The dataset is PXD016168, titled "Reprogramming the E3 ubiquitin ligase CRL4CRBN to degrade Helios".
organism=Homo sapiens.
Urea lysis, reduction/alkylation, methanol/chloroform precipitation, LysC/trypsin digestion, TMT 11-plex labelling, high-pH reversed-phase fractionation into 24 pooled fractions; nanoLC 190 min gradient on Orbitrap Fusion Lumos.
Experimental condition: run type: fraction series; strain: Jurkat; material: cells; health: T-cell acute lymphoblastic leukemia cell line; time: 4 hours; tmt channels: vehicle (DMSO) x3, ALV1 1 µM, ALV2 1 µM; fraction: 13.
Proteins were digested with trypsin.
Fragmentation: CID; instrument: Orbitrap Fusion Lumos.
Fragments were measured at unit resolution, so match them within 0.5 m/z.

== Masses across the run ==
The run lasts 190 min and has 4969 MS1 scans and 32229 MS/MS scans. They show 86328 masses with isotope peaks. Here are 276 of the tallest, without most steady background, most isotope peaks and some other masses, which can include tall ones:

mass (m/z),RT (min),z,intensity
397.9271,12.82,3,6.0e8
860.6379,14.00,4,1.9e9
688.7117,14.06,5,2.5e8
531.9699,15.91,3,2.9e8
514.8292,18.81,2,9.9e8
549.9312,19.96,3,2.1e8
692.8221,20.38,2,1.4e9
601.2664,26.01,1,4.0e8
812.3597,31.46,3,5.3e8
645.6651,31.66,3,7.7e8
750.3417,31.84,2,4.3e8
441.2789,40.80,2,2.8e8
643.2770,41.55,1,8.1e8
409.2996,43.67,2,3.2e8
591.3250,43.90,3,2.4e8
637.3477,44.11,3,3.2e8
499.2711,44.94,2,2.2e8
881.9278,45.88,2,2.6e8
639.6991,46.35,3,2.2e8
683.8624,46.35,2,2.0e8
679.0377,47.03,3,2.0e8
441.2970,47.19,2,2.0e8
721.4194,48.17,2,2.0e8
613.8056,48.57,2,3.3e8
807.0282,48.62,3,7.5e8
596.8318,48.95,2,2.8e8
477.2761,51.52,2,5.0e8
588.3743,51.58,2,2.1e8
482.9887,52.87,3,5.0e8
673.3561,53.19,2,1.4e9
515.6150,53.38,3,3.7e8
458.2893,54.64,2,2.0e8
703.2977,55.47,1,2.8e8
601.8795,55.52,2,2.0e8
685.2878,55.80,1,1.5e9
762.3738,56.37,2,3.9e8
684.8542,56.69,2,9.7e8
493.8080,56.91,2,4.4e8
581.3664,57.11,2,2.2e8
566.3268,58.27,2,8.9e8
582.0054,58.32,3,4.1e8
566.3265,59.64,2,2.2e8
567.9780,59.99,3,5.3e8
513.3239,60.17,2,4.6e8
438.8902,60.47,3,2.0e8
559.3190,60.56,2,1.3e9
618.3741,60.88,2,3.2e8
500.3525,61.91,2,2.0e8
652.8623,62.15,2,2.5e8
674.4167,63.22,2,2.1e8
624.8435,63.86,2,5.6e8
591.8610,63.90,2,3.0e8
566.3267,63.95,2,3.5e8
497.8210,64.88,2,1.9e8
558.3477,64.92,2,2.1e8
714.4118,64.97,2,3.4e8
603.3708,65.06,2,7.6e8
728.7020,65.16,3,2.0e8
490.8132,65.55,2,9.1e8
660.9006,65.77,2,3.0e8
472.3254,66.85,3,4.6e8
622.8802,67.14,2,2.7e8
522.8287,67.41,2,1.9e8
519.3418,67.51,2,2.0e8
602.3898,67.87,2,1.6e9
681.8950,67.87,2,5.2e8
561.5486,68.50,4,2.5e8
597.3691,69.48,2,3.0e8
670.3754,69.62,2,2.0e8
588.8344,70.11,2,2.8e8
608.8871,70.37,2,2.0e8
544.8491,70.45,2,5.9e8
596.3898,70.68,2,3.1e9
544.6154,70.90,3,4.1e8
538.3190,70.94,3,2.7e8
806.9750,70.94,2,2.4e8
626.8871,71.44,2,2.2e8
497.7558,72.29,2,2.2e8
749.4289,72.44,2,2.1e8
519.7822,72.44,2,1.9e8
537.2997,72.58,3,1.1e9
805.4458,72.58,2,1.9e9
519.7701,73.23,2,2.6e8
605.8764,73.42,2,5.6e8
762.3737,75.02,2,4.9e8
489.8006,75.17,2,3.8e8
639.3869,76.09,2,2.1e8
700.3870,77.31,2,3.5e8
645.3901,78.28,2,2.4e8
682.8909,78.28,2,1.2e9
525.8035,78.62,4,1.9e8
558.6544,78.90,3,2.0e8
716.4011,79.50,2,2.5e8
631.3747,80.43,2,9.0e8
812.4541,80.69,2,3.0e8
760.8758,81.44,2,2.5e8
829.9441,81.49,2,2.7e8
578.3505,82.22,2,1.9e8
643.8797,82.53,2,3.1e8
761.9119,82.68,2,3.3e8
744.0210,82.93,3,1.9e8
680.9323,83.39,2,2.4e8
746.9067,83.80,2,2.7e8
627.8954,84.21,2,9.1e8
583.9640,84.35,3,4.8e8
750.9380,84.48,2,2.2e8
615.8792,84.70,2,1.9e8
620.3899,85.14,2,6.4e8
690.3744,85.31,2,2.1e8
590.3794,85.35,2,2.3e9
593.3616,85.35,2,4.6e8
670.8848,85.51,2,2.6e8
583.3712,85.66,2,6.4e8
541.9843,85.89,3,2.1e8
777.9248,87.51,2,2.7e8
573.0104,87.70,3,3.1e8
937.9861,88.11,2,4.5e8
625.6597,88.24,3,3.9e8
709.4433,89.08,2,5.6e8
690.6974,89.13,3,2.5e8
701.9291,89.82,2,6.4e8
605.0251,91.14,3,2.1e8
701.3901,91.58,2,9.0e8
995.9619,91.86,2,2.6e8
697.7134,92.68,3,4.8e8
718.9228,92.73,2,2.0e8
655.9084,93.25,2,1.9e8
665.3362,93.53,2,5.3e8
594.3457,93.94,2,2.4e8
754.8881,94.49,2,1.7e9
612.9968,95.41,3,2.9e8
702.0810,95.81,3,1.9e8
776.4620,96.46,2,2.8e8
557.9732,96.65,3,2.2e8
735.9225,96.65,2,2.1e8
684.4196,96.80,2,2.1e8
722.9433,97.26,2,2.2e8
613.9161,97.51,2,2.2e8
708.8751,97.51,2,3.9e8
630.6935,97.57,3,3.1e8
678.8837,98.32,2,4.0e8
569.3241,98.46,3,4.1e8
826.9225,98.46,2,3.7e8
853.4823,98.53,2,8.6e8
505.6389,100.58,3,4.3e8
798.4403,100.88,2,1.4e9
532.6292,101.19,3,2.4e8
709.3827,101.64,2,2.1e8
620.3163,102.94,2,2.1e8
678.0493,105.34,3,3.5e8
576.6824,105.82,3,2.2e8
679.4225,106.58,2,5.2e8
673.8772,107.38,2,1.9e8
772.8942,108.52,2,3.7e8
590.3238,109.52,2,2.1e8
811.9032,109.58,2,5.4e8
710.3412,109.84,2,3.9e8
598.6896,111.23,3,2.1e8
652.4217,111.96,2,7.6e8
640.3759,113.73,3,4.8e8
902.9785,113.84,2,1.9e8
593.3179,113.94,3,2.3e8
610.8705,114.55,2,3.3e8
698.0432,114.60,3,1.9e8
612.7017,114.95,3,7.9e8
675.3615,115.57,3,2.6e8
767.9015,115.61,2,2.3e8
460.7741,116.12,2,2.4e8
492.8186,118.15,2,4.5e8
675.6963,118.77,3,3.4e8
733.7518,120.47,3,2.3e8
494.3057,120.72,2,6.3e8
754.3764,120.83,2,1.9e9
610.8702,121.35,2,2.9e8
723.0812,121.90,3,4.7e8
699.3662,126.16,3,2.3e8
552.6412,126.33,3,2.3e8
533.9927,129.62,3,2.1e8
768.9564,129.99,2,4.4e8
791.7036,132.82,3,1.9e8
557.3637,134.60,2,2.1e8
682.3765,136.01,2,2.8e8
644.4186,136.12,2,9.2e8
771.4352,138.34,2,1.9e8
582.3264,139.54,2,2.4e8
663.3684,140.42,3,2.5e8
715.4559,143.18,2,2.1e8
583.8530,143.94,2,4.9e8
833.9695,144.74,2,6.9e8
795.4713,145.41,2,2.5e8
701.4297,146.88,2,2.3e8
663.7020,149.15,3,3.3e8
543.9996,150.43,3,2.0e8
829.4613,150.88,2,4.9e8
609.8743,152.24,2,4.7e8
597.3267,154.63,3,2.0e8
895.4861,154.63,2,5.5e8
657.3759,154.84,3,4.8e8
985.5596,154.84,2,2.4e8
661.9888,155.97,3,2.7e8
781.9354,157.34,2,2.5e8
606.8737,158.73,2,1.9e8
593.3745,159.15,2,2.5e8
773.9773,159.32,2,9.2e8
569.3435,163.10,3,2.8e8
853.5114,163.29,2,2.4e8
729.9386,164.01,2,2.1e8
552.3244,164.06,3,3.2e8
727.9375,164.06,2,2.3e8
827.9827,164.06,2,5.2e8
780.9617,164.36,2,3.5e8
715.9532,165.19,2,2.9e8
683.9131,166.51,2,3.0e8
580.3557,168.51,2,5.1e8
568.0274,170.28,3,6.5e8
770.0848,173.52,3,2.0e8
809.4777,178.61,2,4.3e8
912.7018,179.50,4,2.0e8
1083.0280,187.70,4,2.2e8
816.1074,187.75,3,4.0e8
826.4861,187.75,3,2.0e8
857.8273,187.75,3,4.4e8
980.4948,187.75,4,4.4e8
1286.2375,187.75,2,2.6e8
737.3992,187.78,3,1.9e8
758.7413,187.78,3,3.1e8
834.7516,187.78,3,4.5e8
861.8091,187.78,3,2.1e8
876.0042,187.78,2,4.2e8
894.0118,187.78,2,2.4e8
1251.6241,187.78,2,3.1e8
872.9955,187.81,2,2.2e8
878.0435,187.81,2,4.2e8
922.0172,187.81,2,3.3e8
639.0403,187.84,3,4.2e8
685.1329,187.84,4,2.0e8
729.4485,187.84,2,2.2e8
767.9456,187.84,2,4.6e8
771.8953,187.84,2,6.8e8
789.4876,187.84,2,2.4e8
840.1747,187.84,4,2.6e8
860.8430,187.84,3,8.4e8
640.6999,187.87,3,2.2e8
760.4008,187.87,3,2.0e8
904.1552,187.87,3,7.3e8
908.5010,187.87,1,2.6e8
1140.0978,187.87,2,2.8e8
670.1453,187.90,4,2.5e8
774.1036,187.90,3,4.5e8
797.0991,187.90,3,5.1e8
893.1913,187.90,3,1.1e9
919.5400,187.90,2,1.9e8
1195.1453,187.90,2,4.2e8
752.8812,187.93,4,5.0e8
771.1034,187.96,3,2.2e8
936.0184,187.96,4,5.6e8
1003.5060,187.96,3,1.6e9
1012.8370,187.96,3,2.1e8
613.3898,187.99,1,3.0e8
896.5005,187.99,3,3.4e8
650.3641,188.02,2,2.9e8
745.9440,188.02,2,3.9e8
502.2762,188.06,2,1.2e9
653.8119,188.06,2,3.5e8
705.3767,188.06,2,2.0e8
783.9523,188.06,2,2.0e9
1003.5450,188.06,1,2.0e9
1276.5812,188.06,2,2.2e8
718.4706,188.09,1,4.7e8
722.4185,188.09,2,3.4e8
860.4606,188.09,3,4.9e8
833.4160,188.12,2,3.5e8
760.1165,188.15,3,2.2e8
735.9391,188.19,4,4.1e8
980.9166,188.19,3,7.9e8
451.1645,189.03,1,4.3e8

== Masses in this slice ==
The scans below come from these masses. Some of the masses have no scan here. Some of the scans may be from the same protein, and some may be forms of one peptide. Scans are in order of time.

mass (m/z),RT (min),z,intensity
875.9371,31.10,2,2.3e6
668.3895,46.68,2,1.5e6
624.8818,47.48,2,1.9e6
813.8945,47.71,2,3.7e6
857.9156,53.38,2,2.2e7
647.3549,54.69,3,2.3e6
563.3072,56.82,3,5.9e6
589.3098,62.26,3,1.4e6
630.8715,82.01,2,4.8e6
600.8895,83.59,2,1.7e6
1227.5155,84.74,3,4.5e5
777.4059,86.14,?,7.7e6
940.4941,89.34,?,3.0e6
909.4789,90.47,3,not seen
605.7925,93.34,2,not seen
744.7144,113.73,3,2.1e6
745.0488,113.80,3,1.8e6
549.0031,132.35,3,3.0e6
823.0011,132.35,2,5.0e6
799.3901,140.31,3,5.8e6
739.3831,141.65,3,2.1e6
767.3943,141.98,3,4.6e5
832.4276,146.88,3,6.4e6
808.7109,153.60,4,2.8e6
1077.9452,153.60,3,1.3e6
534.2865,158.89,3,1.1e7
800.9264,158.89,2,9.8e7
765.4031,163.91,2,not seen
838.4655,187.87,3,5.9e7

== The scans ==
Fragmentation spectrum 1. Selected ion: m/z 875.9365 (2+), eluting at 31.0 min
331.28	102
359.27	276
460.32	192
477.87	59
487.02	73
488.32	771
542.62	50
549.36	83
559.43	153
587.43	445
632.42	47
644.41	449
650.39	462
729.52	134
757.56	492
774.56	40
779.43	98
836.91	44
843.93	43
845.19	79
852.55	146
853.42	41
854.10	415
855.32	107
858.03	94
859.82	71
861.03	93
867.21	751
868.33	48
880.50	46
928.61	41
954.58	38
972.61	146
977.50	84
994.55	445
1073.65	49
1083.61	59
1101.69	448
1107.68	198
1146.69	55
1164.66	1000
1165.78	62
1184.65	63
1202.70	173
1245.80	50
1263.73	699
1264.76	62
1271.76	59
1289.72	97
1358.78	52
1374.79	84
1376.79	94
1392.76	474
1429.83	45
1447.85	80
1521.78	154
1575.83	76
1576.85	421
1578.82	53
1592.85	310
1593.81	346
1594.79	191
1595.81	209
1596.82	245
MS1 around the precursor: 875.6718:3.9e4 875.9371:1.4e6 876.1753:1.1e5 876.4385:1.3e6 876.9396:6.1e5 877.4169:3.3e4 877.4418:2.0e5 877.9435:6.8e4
Labelled peaks: 331.28 [a1]; 359.27 [b1]; 460.32 [a2]; 488.32 [b2]; 549.36 [y5]; 559.43 [a3]; 587.43 [b3]; 644.41 [b4]; 650.39 [y6]; 729.52 [a5]; 757.56 [b5]; 779.43 [y7]; 867.21 [parent-H2O++]; 880.50 [y8]; 954.58 [b7-H2O]; 972.61 [b7]; 977.50 [y9-NH3]; 994.55 [y9]; 1073.65 [a8]; 1083.61 [b8-H2O]; 1101.69 [b8]; 1107.68 [y10]; 1146.69 [y11-H2O]; 1164.66 [y11]; 1165.78 [y11 isotope]; 1184.65 [b9-H2O]; 1202.70 [b9]; 1245.80 [y12-H2O]; 1263.73 [y12]; 1264.76 [y12 isotope]; 1271.76 [b10-H2O]; 1289.72 [b10]; 1358.78 [b11-H2O]; 1374.79 [y13-H2O]; 1376.79 [b11]; 1392.76 [y13]; 1429.83 [b12-H2O]; 1447.85 [b12]; 1576.85 [b13]
Candidate: [TMT6plex]-EEVGINTETSSAER
Confidence: 0.99
Protein: Bifunctional 3'-5' exonuclease/ATP-dependent helicase WRN (WRN, Q14191)

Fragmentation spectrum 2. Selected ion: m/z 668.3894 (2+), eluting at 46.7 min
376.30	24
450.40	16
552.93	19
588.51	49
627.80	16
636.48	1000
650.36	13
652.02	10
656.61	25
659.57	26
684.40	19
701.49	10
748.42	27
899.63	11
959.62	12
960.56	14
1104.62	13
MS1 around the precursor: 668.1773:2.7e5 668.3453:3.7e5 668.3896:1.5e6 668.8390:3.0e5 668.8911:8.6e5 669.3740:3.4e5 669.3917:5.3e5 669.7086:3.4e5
Labelled peaks: 376.30 [y1]; 588.51 [y3]; 659.57 [parent-H2O++]; 748.42 [b5]; 960.56 [b7]
Candidate: [TMT6plex]-M[Oxidation]ANADLVK[TMT6plex]
Confidence: 0.70
Alternatives: [TMT6plex]-M[Oxidation]QENLVK[TMT6plex] 0.15
Another sequence also explains some of the peaks.
Protein: F-box only protein 38 (FBXO38, Q6PIJ6), if the peptide is right

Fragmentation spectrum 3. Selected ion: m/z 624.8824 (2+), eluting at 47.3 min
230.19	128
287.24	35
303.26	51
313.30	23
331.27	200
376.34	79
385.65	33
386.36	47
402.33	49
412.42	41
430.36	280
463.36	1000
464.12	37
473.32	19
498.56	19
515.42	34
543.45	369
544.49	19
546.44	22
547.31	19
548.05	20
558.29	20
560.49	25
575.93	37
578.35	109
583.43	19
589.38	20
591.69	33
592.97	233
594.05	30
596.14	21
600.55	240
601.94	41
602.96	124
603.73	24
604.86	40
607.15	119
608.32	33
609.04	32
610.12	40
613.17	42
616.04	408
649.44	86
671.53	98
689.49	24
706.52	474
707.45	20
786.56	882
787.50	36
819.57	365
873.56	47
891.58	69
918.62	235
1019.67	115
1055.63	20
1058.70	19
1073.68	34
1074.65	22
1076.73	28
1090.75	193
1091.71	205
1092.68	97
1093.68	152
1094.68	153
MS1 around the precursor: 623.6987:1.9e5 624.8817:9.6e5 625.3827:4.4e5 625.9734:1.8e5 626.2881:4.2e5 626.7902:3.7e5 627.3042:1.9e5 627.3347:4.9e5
Labelled peaks: 303.26 [a1]; 331.27 [b1]; 376.34 [y1]; 402.33 [a2]; 412.42 [b2-H2O]; 430.36 [b2]; 463.36 [y2]; 515.42 [a3]; 543.45 [b3]; 544.49 [b3 isotope]; 560.49 [y3-H2O]; 578.35 [y3]; 600.55 [b4]; 616.04 [parent-H2O++]; 649.44 [y4]; 671.53 [b5]; 689.49 [y5-NH3]; 706.52 [y5]; 707.45 [y5 isotope]; 786.56 [b6]; 787.50 [b6 isotope]; 819.57 [y6]; 873.56 [b7]; 918.62 [y7]
Candidate: [TMT6plex]-TVLGADSK[TMT6plex]
Confidence: 0.99
Protein: Holliday junction recognition protein (HJURP, Q8NCD3)

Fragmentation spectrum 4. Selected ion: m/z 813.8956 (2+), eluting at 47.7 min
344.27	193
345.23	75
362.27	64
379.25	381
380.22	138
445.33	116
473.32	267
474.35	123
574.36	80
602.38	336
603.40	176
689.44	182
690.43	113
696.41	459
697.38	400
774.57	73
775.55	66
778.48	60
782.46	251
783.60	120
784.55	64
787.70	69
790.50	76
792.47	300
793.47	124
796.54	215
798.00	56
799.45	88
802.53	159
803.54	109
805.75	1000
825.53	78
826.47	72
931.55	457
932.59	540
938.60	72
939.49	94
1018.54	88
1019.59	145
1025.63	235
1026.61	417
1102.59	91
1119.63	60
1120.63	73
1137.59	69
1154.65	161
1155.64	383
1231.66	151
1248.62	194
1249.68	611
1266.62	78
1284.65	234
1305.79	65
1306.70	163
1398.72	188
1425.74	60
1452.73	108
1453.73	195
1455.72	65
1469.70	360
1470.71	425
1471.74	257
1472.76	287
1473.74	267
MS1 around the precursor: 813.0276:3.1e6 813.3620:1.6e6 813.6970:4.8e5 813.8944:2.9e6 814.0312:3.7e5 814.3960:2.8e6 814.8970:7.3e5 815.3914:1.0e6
Labelled peaks: 344.27 [b1]; 362.27 [y3-NH3]; 379.25 [y3]; 380.22 [y3 isotope]; 445.33 [a2]; 473.32 [b2]; 574.36 [a3]; 602.38 [b3]; 603.40 [b3 isotope]; 689.44 [b4]; 696.41 [y6]; 774.57 [a5]; 802.53 [b5]; 825.53 [y7]; 931.55 [b6]; 938.60 [y8]; 1018.54 [b7]; 1025.63 [y9]; 1102.59 [b8-NH3]; 1119.63 [b8]; 1137.59 [y10-NH3]; 1154.65 [y10]; 1231.66 [b9-NH3]; 1248.62 [b9]; 1266.62 [y11-NH3]; 1305.79 [b10]; 1452.73 [b11]
Candidate: [TMT6plex]-NEESLESTEGFR
Confidence: 0.99
Protein: Calcineurin-binding protein cabin-1 (CABIN1, Q9Y6J0)

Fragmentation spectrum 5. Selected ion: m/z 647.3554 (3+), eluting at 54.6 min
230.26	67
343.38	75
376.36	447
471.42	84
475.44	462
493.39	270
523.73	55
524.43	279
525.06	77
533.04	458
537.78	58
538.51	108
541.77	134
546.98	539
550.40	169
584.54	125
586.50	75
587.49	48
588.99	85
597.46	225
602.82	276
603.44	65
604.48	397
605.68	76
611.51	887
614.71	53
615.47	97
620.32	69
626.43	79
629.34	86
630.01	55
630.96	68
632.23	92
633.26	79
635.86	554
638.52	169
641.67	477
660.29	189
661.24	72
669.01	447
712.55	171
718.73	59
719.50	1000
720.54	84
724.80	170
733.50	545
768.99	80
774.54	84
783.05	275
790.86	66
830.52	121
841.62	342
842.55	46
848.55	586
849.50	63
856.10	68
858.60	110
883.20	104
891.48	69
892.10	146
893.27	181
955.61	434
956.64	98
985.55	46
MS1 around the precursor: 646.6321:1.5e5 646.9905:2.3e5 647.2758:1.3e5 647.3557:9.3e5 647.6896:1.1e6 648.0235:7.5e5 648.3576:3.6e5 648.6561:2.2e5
Labelled peaks: 343.38 [b1]; 376.36 [y1]; 471.42 [b2]; 475.44 [y2]; 493.39 [y6++]; 546.98 [b7++]; 550.40 [y7++]; 584.54 [b3]; 586.50 [y3-H2O]; 604.48 [y3]; 611.51 [b8++]; 641.67 [parent-H2O+++]; 669.01 [b9++]; 712.55 [b4]; 719.50 [y4]; 720.54 [y4 isotope]; 733.50 [b10++]; 783.05 [b11++]; 830.52 [y5-H2O]; 841.62 [b5]; 842.55 [b5 isotope]; 848.55 [y5]; 849.50 [y5 isotope]; 955.61 [b6]; 956.64 [b6 isotope]; 985.55 [y6]
Candidate: [TMT6plex]-LQLQENHEDEVK[TMT6plex]
Confidence: 0.99
Protein: Centrosomal protein of 290 kDa (CEP290, O15078)

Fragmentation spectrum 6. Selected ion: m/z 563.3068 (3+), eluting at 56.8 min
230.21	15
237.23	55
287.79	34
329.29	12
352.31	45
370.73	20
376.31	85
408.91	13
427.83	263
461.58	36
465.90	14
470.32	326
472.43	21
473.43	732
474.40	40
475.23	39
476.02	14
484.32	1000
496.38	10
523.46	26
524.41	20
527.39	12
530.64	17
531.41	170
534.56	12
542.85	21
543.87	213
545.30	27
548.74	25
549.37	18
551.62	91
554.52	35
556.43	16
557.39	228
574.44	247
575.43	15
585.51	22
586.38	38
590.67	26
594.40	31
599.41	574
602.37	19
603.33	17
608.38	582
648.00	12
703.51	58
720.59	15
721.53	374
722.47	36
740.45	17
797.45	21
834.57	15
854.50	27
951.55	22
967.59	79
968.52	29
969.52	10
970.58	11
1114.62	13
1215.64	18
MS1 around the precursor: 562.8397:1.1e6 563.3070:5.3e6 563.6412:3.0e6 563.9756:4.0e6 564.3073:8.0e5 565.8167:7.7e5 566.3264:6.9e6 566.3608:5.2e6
Labelled peaks: 237.23 [y2++]; 287.79 [y3++]; 370.73 [b4++]; 376.31 [y1]; 427.83 [b5++]; 473.43 [y2]; 474.40 [y2 isotope]; 484.32 [b6++]; 496.38 [b2]; 523.46 [y7-H2O++]; 574.44 [y3]; 575.43 [y3 isotope]; 599.41 [b8-H2O++]; 608.38 [b8++]; 703.51 [y4-H2O]; 721.53 [y4]; 740.45 [b4]; 834.57 [y5]; 854.50 [b5]; 967.59 [b6]; 968.52 [b6 isotope]; 1114.62 [b7]; 1215.64 [b8]
Candidate: [TMT6plex]-EHEDNIFTPK[TMT6plex]
Confidence: 0.99
Protein: Progesterone-induced-blocking factor 1 (PIBF1, Q8WXW3)

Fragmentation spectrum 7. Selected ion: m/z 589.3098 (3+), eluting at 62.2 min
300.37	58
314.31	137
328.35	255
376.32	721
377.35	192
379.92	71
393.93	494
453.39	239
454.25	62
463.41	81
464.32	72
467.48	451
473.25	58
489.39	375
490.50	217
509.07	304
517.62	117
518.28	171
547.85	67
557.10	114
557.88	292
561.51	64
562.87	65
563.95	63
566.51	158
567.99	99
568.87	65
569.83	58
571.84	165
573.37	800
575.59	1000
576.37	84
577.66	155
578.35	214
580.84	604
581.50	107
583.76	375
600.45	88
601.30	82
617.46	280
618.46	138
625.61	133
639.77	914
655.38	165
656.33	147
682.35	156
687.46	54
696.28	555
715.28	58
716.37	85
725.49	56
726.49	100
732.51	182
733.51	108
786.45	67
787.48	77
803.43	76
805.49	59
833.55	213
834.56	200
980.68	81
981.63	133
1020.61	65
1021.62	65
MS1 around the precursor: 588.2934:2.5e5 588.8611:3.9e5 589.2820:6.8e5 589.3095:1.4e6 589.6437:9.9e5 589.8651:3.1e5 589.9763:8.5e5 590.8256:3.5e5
Labelled peaks: 328.35 [b3++]; 376.32 [y1]; 377.35 [y1 isotope]; 393.93 [b4++]; 467.48 [b5++]; 489.39 [y2]; 518.28 [b2]; 566.51 [b7-H2O++]; 575.59 [b7++]; 600.45 [y3-NH3]; 617.46 [y3]; 618.46 [y3 isotope]; 639.77 [b8++]; 655.38 [b3]; 696.28 [b9++]; 732.51 [y4]; 733.51 [y4 isotope]; 786.45 [b4]; 833.55 [y5]; 980.68 [y6]
Candidate: [TMT6plex]-QC[Carbamidomethyl]HMFTDQIK[TMT6plex]
Confidence: 0.99
Protein: MORC family CW-type zinc finger protein 3 (MORC3, Q14149)

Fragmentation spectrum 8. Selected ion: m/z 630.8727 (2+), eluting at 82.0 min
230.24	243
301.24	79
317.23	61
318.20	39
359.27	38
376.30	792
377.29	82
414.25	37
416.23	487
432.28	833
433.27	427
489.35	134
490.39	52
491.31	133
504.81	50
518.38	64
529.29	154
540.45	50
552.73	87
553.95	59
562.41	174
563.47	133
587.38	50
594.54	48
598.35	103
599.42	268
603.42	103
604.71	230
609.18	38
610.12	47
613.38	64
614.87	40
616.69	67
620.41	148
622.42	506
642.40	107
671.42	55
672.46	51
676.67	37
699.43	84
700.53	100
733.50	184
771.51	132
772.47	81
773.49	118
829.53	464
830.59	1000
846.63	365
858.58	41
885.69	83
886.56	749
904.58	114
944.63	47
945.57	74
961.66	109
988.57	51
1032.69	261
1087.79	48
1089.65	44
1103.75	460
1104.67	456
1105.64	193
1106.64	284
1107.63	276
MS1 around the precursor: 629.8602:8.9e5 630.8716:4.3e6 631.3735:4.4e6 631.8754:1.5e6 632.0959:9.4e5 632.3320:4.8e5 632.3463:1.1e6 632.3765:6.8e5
Labelled peaks: 317.23 [b1]; 359.27 [y1-NH3]; 376.30 [y1]; 377.29 [y1 isotope]; 414.25 [b2-H2O]; 432.28 [b2]; 489.35 [b3]; 490.39 [b3 isotope]; 562.41 [y2]; 671.42 [a5]; 699.43 [b5]; 829.53 [y5]; 944.63 [y6]
Candidate: [TMT6plex]-SDGPIWK[TMT6plex]
Confidence: 0.95
Protein: Calcineurin-binding protein cabin-1 (CABIN1, Q9Y6J0)

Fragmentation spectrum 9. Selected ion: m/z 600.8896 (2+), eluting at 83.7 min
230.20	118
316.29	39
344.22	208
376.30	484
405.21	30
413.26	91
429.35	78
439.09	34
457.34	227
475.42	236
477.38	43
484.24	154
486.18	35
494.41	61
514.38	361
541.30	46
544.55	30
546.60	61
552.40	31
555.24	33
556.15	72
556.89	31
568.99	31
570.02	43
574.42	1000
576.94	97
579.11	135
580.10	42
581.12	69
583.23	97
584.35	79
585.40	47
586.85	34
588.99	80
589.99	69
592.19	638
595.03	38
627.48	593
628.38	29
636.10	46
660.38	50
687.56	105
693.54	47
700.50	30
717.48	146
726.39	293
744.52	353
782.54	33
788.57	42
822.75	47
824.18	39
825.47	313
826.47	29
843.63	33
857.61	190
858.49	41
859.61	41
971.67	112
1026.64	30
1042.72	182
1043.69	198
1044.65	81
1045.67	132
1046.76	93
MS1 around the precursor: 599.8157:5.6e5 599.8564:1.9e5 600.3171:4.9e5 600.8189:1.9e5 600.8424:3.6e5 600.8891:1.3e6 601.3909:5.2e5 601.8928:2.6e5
Labelled peaks: 316.29 [a1]; 344.22 [b1]; 376.30 [y1]; 457.34 [b2]; 477.38 [y2]; 514.38 [b3]; 574.42 [y3]; 592.19 [parent-H2O++]; 627.48 [b4]; 628.38 [b4 isotope]; 687.56 [y4]; 744.52 [y5]; 825.47 [b6]; 826.47 [b6 isotope]; 857.61 [y6]; 858.49 [y6 isotope]
Candidate: [TMT6plex]-NLGLPTK[TMT6plex]
Confidence: 0.99
Protein: Bifunctional 3'-5' exonuclease/ATP-dependent helicase WRN (WRN, Q14191)

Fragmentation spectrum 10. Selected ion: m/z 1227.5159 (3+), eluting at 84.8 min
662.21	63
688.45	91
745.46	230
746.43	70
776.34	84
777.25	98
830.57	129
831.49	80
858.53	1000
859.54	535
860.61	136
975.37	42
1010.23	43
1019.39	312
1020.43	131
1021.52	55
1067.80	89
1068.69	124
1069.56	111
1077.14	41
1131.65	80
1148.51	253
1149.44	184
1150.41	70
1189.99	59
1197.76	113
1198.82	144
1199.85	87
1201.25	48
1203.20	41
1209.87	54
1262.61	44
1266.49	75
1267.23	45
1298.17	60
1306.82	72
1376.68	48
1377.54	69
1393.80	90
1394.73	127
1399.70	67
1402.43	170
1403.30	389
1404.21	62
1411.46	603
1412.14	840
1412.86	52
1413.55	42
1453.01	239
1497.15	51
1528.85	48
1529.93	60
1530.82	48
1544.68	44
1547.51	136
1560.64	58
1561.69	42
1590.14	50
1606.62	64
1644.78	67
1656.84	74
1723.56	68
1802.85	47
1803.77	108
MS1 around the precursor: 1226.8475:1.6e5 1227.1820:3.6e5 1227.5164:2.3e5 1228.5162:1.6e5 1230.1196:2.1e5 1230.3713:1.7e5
Labelled peaks: 662.21 [y5]; 688.45 [b6]; 745.46 [b7]; 776.34 [y6]; 830.57 [a8]; 858.53 [b8]; 859.54 [b8 isotope]; 975.37 [y16++]; 1019.39 [y8]; 1020.43 [y8 isotope]; 1068.69 [b10]; 1148.51 [y9]; 1149.44 [y9 isotope]; 1197.76 [b11]; 1198.82 [y20++]; 1201.25 [b22-H2O++]; 1376.68 [y11]; 1399.70 [b13]; 1411.46 [y24++]; 1453.01 [b26++]; 1528.85 [b14]; 1547.51 [y27++]; 1606.62 [y13]
Candidate: [TMT6plex]-GASAATGIPLESDEDSNDNDN[Deamidated]DIENENC[Carbamidomethyl]MHTN isolated at M+1
Confidence: 0.25
Alternatives: [TMT6plex]-GASAATGIPLESDEDSNDNDNDIENEN[Deamidated]C[Carbamidomethyl]MHTN isolated at M+1 0.20; [TMT6plex]-GASAATGIPLESDEDSNDNDNDIEN[Deamidated]ENC[Carbamidomethyl]MHTN isolated at M+1 0.15; [TMT6plex]-GASAATGIPLESDEDSNDNDNDIENENC[Carbamidomethyl]MHTN isolated at M+2 0.15
A deamidated peptide is hard to tell from a heavier isotope of the unmodified one.
Protein: Ubiquitin carboxyl-terminal hydrolase 15 (USP15, Q9Y4E8), if the peptide is right

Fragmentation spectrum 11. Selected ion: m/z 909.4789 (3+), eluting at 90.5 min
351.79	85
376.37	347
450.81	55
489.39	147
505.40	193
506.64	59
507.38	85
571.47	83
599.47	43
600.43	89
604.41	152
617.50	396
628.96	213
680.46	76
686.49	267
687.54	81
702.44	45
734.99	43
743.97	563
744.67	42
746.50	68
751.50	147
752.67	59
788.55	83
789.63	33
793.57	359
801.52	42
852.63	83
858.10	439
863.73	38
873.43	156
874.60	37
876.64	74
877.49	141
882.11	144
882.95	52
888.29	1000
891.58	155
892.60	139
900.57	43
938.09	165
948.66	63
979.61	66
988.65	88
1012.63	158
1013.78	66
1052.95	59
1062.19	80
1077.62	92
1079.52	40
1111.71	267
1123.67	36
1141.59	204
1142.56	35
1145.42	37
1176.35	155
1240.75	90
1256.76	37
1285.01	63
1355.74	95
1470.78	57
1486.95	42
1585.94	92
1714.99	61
Labelled peaks: 351.79 [b2++]; 376.37 [y1]; 450.81 [b4++]; 505.40 [y2]; 507.38 [b5++]; 571.47 [b6++ or y7++]; 604.41 [y3]; 628.96 [b7++]; 686.49 [b8++]; 702.44 [b2]; 734.99 [b9-H2O++]; 743.97 [b9++]; 751.50 [y4]; 752.67 [y4 isotope]; 793.57 [y11++ or b10++]; 801.52 [b3]; 852.63 [y5]; 858.10 [b11++]; 900.57 [b4]; 938.09 [b12++]; 979.61 [b13-H2O++]; 988.65 [b13++]; 1012.63 [y6]; 1013.78 [b5]; 1111.71 [b15++]; 1141.59 [y7]; 1142.56 [y7 isotope]; 1176.35 [b16++]; 1240.75 [y8]; 1256.76 [b7]; 1355.74 [y9]; 1470.78 [y10]; 1486.95 [b9]; 1585.94 [b10]; 1714.99 [b11]
Candidate: [TMT6plex]-K[TMT6plex]DVVIQDDDVEC[Carbamidomethyl]TM[Oxidation]VEK[TMT6plex]
Confidence: 0.99
Protein: Protein kinase C alpha type (PRKCA, P17252) (or a close relative)

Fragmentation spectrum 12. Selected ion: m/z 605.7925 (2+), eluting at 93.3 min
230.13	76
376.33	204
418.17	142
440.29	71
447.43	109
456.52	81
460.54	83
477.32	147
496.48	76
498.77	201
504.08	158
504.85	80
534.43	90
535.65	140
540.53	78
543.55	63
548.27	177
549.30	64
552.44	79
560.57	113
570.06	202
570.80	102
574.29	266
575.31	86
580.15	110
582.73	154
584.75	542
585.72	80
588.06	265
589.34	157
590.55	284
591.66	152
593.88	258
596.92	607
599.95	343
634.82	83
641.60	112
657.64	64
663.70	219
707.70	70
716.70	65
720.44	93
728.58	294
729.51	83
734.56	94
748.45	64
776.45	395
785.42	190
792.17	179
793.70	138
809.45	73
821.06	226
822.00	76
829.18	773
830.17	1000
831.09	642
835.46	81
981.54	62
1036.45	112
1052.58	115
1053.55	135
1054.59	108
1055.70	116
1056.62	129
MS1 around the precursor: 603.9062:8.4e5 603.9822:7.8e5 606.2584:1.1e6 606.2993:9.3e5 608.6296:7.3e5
Labelled peaks: 477.32 [b2]; 548.27 [y4]; 549.30 [y4 isotope]; 596.92 [parent-H2O++]; 720.44 [b4]; 734.56 [y5]; 1036.45 [b6]
Candidate: [TMT6plex]-C[Carbamidomethyl]SWGC[Carbamidomethyl]RR
Confidence: 0.70
Protein: Disintegrin and metalloproteinase domain-containing protein 33 (ADAM33, Q9BZ11), if the peptide is right

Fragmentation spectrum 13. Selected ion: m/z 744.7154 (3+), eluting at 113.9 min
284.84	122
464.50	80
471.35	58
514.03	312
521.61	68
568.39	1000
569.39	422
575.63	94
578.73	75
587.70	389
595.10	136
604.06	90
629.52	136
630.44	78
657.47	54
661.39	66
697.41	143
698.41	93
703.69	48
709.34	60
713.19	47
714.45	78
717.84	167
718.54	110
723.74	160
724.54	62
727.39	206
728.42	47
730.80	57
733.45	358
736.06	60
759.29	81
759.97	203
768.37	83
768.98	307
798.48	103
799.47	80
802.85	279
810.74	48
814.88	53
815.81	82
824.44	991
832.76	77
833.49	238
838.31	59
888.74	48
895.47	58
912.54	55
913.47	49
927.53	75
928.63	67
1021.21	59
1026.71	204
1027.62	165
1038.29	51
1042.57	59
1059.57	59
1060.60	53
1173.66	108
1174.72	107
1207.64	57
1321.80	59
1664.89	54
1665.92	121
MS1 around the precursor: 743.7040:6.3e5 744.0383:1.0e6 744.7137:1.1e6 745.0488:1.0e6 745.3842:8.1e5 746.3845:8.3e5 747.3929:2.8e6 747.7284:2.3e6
Labelled peaks: 284.84 [y6++]; 471.35 [y5]; 514.03 [b7++]; 568.39 [y6]; 569.39 [y6 isotope]; 604.06 [y11++]; 697.41 [y7]; 717.84 [b10++]; 768.37 [b11++]; 798.48 [y8]; 895.47 [y9-NH3]; 912.54 [y9]; 927.53 [b6]; 1026.71 [b7]; 1027.62 [b7 isotope]; 1042.57 [y10-NH3]; 1059.57 [y10]; 1173.66 [b8]; 1664.89 [b12]
Candidate: [TMT6plex]-LLQDNNVM[Oxidation]FNTEPPAGAR
Confidence: 0.99
Protein: E3 ubiquitin-protein ligase RNF31 (RNF31, Q96EP0)

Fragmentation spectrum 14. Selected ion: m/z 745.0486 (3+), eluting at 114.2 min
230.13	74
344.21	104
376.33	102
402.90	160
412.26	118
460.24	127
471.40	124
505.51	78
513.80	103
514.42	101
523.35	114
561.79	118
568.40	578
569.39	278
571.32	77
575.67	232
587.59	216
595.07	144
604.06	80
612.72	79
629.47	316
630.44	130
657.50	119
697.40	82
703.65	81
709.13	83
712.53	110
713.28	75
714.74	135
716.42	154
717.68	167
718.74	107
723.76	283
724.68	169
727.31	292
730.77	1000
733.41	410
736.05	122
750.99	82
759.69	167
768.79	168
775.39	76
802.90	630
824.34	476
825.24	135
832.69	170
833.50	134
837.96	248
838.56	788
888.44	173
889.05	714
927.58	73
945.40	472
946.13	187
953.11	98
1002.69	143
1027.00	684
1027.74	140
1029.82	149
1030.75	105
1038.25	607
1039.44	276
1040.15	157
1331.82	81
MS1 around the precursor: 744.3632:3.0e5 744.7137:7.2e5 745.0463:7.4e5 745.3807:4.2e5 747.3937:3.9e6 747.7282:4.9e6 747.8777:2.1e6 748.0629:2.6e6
Labelled peaks: 471.40 [y5]; 568.40 [y6]; 569.39 [y6 isotope]; 604.06 [y11++]; 697.40 [y7]; 709.13 [b10-H2O++]; 768.79 [b11++]; 889.05 [y16++]; 927.58 [b6]; 945.40 [y17++]; 1029.82 [b17++]
Candidate: [TMT6plex]-LLQDNNVM[Oxidation]FNTEPPAGAR isolated at M+1
Confidence: 0.80
Protein: E3 ubiquitin-protein ligase RNF31 (RNF31, Q96EP0), if the peptide is right

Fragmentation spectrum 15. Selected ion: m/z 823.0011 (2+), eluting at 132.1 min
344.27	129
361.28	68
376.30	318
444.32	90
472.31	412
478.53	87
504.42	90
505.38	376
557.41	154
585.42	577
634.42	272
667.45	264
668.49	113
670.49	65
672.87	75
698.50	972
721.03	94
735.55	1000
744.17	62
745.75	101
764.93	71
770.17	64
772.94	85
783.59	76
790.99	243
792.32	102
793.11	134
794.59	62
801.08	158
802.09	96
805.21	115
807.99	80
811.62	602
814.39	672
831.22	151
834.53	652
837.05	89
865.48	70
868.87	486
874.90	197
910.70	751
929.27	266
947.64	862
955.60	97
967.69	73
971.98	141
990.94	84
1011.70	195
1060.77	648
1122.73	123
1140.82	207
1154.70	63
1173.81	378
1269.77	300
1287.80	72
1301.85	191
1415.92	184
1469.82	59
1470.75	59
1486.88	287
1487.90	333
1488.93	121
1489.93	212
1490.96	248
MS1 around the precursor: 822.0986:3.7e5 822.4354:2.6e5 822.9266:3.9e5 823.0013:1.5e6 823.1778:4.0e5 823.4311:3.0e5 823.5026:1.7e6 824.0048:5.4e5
Labelled peaks: 344.27 [b1]; 376.30 [y1]; 444.32 [a2]; 472.31 [b2]; 505.38 [y2]; 557.41 [a3]; 585.42 [b3]; 634.42 [y3]; 670.49 [a4]; 698.50 [b4]; 735.55 [y4]; 783.59 [a5]; 794.59 [b5-NH3]; 811.62 [b5]; 814.39 [parent-H2O++]; 834.53 [y5]; 910.70 [b6]; 947.64 [y6]; 1011.70 [b7]; 1060.77 [y7]; 1122.73 [b8-H2O]; 1140.82 [b8]; 1173.81 [y8]; 1269.77 [b9]; 1301.85 [y9]
Candidate: [TMT6plex]-NQLLLVTEEK[TMT6plex]
Confidence: 0.99
Protein: MORC family CW-type zinc finger protein 3 (MORC3, Q14149)

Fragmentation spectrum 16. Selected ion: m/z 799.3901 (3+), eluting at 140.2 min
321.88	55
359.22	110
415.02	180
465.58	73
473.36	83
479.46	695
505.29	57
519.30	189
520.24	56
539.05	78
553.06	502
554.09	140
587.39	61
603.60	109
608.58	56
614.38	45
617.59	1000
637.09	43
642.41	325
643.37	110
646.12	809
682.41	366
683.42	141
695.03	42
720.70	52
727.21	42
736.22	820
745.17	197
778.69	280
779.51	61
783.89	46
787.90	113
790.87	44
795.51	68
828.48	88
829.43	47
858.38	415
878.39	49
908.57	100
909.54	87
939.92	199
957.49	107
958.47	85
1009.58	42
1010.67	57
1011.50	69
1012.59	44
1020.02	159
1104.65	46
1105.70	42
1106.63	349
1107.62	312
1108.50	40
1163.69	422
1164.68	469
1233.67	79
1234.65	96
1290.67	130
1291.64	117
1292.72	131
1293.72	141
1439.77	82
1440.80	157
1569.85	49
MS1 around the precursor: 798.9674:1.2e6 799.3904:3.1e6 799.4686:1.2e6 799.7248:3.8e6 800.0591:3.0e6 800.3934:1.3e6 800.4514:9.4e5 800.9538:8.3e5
Labelled peaks: 321.88 [b4++]; 359.22 [y3]; 415.02 [b5++]; 479.46 [b6++]; 519.30 [y4]; 520.24 [y4 isotope]; 553.06 [b7++]; 614.38 [a4]; 617.59 [b8++]; 637.09 [b9-H2O++]; 642.41 [b4]; 643.37 [b4 isotope]; 646.12 [b9++]; 682.41 [y5]; 683.42 [y5 isotope]; 720.70 [y12++]; 745.17 [b11++]; 795.51 [y6]; 828.48 [b5]; 829.43 [b5 isotope]; 858.38 [b13++]; 908.57 [y7]; 939.92 [b14++]; 957.49 [b6]; 1009.58 [y8]; 1010.67 [b15-H2O++]; 1104.65 [b7]; 1106.63 [y9]; 1163.69 [y10]; 1233.67 [b8]; 1290.67 [b9]; 1291.64 [b9 isotope]; 1292.72 [y11]; 1439.77 [y12]
Candidate: [TMT6plex]-TSSHWEFEGPTIIYC[Carbamidomethyl]PSR
Confidence: 0.99
Protein: Bifunctional 3'-5' exonuclease/ATP-dependent helicase WRN (WRN, Q14191)

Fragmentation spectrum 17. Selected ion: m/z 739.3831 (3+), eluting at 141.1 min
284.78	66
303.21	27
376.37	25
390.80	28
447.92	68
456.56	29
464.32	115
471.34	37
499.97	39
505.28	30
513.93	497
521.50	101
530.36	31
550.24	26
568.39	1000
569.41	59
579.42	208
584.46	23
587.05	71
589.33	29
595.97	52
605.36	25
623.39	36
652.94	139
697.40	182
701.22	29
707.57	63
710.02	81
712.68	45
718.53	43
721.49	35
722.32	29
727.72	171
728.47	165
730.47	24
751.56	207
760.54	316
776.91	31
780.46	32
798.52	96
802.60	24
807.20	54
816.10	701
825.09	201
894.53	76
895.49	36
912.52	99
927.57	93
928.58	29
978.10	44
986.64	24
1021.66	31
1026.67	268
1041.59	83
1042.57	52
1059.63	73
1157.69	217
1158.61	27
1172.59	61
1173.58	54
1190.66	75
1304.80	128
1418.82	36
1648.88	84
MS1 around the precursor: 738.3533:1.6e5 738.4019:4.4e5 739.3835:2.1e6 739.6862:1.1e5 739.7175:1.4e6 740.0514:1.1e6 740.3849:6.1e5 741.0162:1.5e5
Against scan 13, the neutral mass is about 16.00 Da lighter. The peaks in common include scan 13's b7++, y5, y6, y6++, y7, y8, y9 and y10. Moved by the same mass, divided by the ion's charge: scan 13's b8 to 1157.69, b10++ to 710.02, b11++ to 760.54, b12 to 1648.88, y11++ to 595.97.
Labelled peaks: 284.78 [y6++]; 303.21 [y3]; 447.92 [y9-H2O++]; 464.32 [b6++]; 471.34 [y5]; 513.93 [b7++]; 521.50 [y10-H2O++]; 530.36 [y10++]; 568.39 [y6]; 569.41 [y6 isotope]; 579.42 [b8++]; 584.46 [b3]; 595.97 [y11++]; 652.94 [b9++]; 697.40 [y7]; 710.02 [b10++]; 751.56 [b11-H2O++]; 760.54 [b11++]; 780.46 [y8-H2O]; 798.52 [y8]; 816.10 [b12-H2O++]; 825.09 [b12++]; 894.53 [y9-H2O]; 912.52 [y9]; 927.57 [b6]; 1021.66 [b17++]; 1026.67 [b7]; 1041.59 [y10-H2O]; 1059.63 [y10]; 1157.69 [b8]; 1158.61 [b8 isotope]; 1172.59 [y11-H2O]; 1190.66 [y11]; 1304.80 [b9]; 1418.82 [b10]; 1648.88 [b12]
Candidate: [TMT6plex]-LLQDNNVMFNTEPPAGAR
Confidence: 0.99
Protein: E3 ubiquitin-protein ligase RNF31 (RNF31, Q96EP0)

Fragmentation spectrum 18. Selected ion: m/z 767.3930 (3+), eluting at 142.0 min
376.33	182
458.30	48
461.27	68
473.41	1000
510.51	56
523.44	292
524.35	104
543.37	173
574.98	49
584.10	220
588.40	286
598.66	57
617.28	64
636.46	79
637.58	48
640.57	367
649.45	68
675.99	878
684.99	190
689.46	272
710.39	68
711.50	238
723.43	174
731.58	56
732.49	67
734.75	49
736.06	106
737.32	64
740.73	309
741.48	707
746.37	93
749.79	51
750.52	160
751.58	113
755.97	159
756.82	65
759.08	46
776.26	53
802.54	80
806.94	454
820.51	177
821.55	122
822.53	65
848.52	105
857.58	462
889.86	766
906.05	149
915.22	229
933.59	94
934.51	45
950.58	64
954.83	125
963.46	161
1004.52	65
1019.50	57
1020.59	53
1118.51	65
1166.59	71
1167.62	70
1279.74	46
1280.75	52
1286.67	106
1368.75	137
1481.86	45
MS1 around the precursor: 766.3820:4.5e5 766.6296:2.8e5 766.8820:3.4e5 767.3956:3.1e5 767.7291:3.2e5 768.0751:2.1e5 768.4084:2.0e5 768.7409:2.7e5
Labelled peaks: 376.33 [y1]; 510.51 [b8++]; 523.44 [y2]; 524.35 [y2 isotope]; 574.98 [b9-H2O++]; 584.10 [b9++]; 636.46 [y3]; 640.57 [b10++]; 649.45 [b4]; 675.99 [b11++]; 731.58 [b12-H2O++]; 732.49 [y4-H2O]; 734.75 [y11++]; 740.73 [b12++]; 750.52 [y4]; 776.26 [b13++]; 889.86 [b15++]; 933.59 [y6-NH3]; 934.51 [y6-NH3 isotope]; 950.58 [y6]; 1004.52 [y7-NH3]; 1019.50 [b8]; 1166.59 [b9]; 1279.74 [b10]
Candidate: [TMT6plex]-QGSM[Oxidation]SPDAFLAEANLM[Oxidation]K[TMT6plex]
Confidence: 0.90
Protein: Tyrosine-protein kinase Lck (LCK, P06239)

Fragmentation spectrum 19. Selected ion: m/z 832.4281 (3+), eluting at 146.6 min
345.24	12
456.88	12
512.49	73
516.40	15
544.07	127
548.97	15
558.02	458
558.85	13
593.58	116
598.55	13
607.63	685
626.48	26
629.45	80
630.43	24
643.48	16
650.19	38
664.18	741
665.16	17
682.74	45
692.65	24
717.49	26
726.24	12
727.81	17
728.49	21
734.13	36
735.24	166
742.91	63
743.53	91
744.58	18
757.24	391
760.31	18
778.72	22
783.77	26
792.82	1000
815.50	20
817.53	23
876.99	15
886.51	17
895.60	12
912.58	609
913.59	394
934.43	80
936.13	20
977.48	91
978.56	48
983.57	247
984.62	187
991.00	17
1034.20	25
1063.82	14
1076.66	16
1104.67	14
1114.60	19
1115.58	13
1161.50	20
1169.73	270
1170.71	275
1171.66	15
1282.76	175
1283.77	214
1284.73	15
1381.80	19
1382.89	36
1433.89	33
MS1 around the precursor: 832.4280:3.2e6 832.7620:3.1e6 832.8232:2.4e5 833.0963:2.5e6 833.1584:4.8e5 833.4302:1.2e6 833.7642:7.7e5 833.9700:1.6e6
Labelled peaks: 558.02 [b8++]; 607.63 [b9++]; 626.48 [b4-NH3]; 629.45 [y5]; 630.43 [y5 isotope]; 664.18 [b10++]; 757.24 [b11++]; 792.82 [b12++]; 817.53 [b6]; 912.58 [y8]; 913.59 [y8 isotope]; 977.48 [b7]; 978.56 [b7 isotope]; 983.57 [y9]; 984.62 [y9 isotope]; 1114.60 [b8]; 1115.58 [b8 isotope]; 1169.73 [y10]; 1282.76 [y11]; 1381.80 [y12]
Candidate: [TMT6plex]-DGLQSSC[Carbamidomethyl]HVLWAPADINLNR
Confidence: 0.99
Protein: Bifunctional 3'-5' exonuclease/ATP-dependent helicase WRN (WRN, Q14191)

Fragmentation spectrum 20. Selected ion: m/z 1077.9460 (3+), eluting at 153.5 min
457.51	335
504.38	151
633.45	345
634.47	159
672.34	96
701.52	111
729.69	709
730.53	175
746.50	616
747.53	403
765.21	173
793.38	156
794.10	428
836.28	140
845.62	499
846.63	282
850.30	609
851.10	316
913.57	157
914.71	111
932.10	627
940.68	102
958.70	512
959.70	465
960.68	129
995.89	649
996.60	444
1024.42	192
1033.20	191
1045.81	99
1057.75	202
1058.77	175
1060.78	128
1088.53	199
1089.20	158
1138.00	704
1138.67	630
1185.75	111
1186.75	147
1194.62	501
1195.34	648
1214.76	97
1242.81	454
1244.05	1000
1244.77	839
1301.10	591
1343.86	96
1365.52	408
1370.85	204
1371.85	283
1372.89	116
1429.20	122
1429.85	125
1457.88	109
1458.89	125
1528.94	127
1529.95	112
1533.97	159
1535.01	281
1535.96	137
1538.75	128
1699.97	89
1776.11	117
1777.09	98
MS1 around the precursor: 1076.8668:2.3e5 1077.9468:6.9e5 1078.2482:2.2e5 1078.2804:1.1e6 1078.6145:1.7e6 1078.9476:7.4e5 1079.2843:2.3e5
Labelled peaks: 457.51 [b4++]; 504.38 [y2]; 633.45 [y3]; 634.47 [y3 isotope]; 701.52 [b2]; 729.69 [b9++]; 746.50 [y4]; 765.21 [b10++]; 793.38 [b11++]; 845.62 [y5]; 846.63 [y5 isotope]; 850.30 [b12++]; 913.57 [b4]; 914.71 [b4 isotope]; 940.68 [y6-H2O]; 958.70 [y6]; 995.89 [b14++]; 1024.42 [b15++]; 1057.75 [y7]; 1088.53 [b16++]; 1138.00 [b17++]; 1185.75 [y8]; 1186.75 [a7]; 1194.62 [b18++]; 1214.76 [b7]; 1242.81 [y9]; 1244.05 [b19++]; 1370.85 [y10]; 1429.20 [b22++]; 1429.85 [a9]; 1457.88 [b9]; 1528.94 [b10]; 1529.95 [b10 isotope]; 1533.97 [y11]
Candidate: [TMT6plex]-NK[TMT6plex]PDSTIQDAGLYQGQVLVIEQK[TMT6plex]
Confidence: 0.99
Protein: Ubiquitin carboxyl-terminal hydrolase 15 (USP15, Q9Y4E8)

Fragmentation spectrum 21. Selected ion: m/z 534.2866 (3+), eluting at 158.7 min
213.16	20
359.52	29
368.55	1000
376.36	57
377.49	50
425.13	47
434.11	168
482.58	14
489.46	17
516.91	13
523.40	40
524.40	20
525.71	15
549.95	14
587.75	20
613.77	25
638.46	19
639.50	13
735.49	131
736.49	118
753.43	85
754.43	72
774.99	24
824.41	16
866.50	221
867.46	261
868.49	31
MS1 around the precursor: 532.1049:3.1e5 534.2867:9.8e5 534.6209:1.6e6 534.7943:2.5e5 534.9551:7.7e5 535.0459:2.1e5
Labelled peaks: 368.55 [y4++]; 376.36 [y1]; 434.11 [b5++]; 523.40 [y2]; 638.46 [y3]; 735.49 [y4]; 753.43 [b4]; 866.50 [b5]
Candidate: [TMT6plex]-TC[Carbamidomethyl]DFLPDFK[TMT6plex]
Confidence: 0.99
Protein: Serpin B8 (SERPINB8, P50452)

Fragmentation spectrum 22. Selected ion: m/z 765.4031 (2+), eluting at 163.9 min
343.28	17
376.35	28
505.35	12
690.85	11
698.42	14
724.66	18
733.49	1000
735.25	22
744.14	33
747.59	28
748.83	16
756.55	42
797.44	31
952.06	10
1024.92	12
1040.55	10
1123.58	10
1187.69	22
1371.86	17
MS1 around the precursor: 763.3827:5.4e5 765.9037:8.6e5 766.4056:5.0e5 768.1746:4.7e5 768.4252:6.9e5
Labelled peaks: 343.28 [b1]; 733.49 [b4]; 756.55 [parent-H2O++]; 797.44 [y6]; 1040.55 [y8]; 1187.69 [y9]
Candidate: [TMT6plex]-LFQDFQM[Oxidation]LSR
Confidence: 0.90
Protein: Transcriptional regulator ATRX (ATRX, P46100)

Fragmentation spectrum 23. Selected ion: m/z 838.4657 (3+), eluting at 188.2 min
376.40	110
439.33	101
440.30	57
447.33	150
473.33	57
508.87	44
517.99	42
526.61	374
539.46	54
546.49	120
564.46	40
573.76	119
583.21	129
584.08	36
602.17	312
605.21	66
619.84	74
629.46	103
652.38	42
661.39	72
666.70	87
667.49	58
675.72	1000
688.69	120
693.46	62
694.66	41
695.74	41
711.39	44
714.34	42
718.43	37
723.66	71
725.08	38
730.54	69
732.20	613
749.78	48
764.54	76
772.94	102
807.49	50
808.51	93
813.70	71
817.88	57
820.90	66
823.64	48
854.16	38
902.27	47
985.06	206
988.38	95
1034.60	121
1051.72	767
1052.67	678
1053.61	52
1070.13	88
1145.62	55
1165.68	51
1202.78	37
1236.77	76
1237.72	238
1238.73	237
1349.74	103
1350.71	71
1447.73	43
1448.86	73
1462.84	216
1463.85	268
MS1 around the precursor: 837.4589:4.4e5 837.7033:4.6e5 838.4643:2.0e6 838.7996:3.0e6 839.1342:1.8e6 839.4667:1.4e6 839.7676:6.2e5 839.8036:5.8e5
Labelled peaks: 376.40 [y1]; 447.33 [y2]; 526.61 [y7++]; 546.49 [y3]; 564.46 [b9-H2O++]; 573.76 [b9++]; 583.21 [y8++]; 602.17 [b10++]; 629.46 [b4]; 666.70 [b11-H2O++]; 675.72 [b11++]; 693.46 [y4]; 730.54 [b5]; 732.20 [b12++]; 807.49 [y5]; 813.70 [y12++]; 854.16 [b14++]; 1051.72 [y7]; 1145.62 [b9]; 1202.78 [b10]; 1349.74 [b11]; 1350.71 [b11 isotope]; 1462.84 [b12]
Candidate: [TMT6plex]-AQSLTTGQEGFIPFNFVAK[TMT6plex]
Confidence: 0.99
Protein: Tyrosine-protein kinase Lck (LCK, P06239)

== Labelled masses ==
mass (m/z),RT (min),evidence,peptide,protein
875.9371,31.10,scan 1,[TMT6plex]-EEVGINTETSSAER,WRN
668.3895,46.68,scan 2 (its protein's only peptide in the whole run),[TMT6plex]-M[Oxidation]ANADLVK[TMT6plex] (uncertain),"FBXO38, if the peptide is right (rests on one peptide)"
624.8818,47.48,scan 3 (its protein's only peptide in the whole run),[TMT6plex]-TVLGADSK[TMT6plex],HJURP (rests on one peptide)
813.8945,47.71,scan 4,[TMT6plex]-NEESLESTEGFR,CABIN1
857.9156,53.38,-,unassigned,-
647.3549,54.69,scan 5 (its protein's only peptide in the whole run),[TMT6plex]-LQLQENHEDEVK[TMT6plex],CEP290 (rests on one peptide)
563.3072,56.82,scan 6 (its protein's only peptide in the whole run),[TMT6plex]-EHEDNIFTPK[TMT6plex],PIBF1 (rests on one peptide)
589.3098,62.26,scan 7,[TMT6plex]-QC[Carbamidomethyl]HMFTDQIK[TMT6plex],MORC3
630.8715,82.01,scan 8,[TMT6plex]-SDGPIWK[TMT6plex],CABIN1
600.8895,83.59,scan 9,[TMT6plex]-NLGLPTK[TMT6plex],WRN
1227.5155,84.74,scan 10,[TMT6plex]-GASAATGIPLESDEDSNDNDN[Deamidated]DIENENC[Carbamidomethyl]MHTN isolated at M+1 (only a guess),"USP15, if the peptide is right"
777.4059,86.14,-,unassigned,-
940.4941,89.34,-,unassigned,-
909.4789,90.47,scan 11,[TMT6plex]-K[TMT6plex]DVVIQDDDVEC[Carbamidomethyl]TM[Oxidation]VEK[TMT6plex],PRKCA (or a close relative)
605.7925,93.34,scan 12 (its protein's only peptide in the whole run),[TMT6plex]-C[Carbamidomethyl]SWGC[Carbamidomethyl]RR (uncertain),"ADAM33, if the peptide is right (rests on one peptide)"
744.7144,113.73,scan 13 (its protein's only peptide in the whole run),[TMT6plex]-LLQDNNVM[Oxidation]FNTEPPAGAR,RNF31 (rests on one peptide)
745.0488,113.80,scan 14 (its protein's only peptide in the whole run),[TMT6plex]-LLQDNNVM[Oxidation]FNTEPPAGAR isolated at M+1 (uncertain),"RNF31, if the peptide is right (rests on one peptide)"
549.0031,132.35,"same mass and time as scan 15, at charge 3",[TMT6plex]-NQLLLVTEEK[TMT6plex],MORC3
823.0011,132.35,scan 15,[TMT6plex]-NQLLLVTEEK[TMT6plex],MORC3
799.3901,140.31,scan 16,[TMT6plex]-TSSHWEFEGPTIIYC[Carbamidomethyl]PSR,WRN
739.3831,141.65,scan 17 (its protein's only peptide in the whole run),[TMT6plex]-LLQDNNVMFNTEPPAGAR,RNF31 (rests on one peptide)
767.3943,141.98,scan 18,[TMT6plex]-QGSM[Oxidation]SPDAFLAEANLM[Oxidation]K[TMT6plex],LCK
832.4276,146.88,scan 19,[TMT6plex]-DGLQSSC[Carbamidomethyl]HVLWAPADINLNR,WRN
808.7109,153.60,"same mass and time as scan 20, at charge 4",[TMT6plex]-NK[TMT6plex]PDSTIQDAGLYQGQVLVIEQK[TMT6plex],USP15
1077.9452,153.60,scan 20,[TMT6plex]-NK[TMT6plex]PDSTIQDAGLYQGQVLVIEQK[TMT6plex],USP15
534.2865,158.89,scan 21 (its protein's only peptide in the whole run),[TMT6plex]-TC[Carbamidomethyl]DFLPDFK[TMT6plex],SERPINB8 (rests on one peptide)
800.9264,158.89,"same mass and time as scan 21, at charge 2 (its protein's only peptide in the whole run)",[TMT6plex]-TC[Carbamidomethyl]DFLPDFK[TMT6plex],SERPINB8 (rests on one peptide)
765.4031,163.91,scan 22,[TMT6plex]-LFQDFQM[Oxidation]LSR,ATRX
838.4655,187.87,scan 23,[TMT6plex]-AQSLTTGQEGFIPFNFVAK[TMT6plex],LCK

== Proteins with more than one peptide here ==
- Scans 1, 9, 16 and 19: 4 peptides of Bifunctional 3'-5' exonuclease/ATP-dependent helicase WRN (WRN, Q14191). These scans cover residues 500-506, 757-774, 858-877 and 1390-1403 of its 1432 residues.
- Scans 4 and 8: 2 peptides of Calcineurin-binding protein cabin-1 (CABIN1, Q9Y6J0). These scans cover residues 1114-1120 and 1436-1447 of its 2220 residues.
- Scans 7 and 15: 2 peptides of MORC family CW-type zinc finger protein 3 (MORC3, Q14149). These scans cover residues 701-710 and 716-725 of its 939 residues.
- Scans 18 and 23: 2 peptides of Tyrosine-protein kinase Lck (LCK, P06239). These scans cover residues 100-118 and 277-293 of its 509 residues.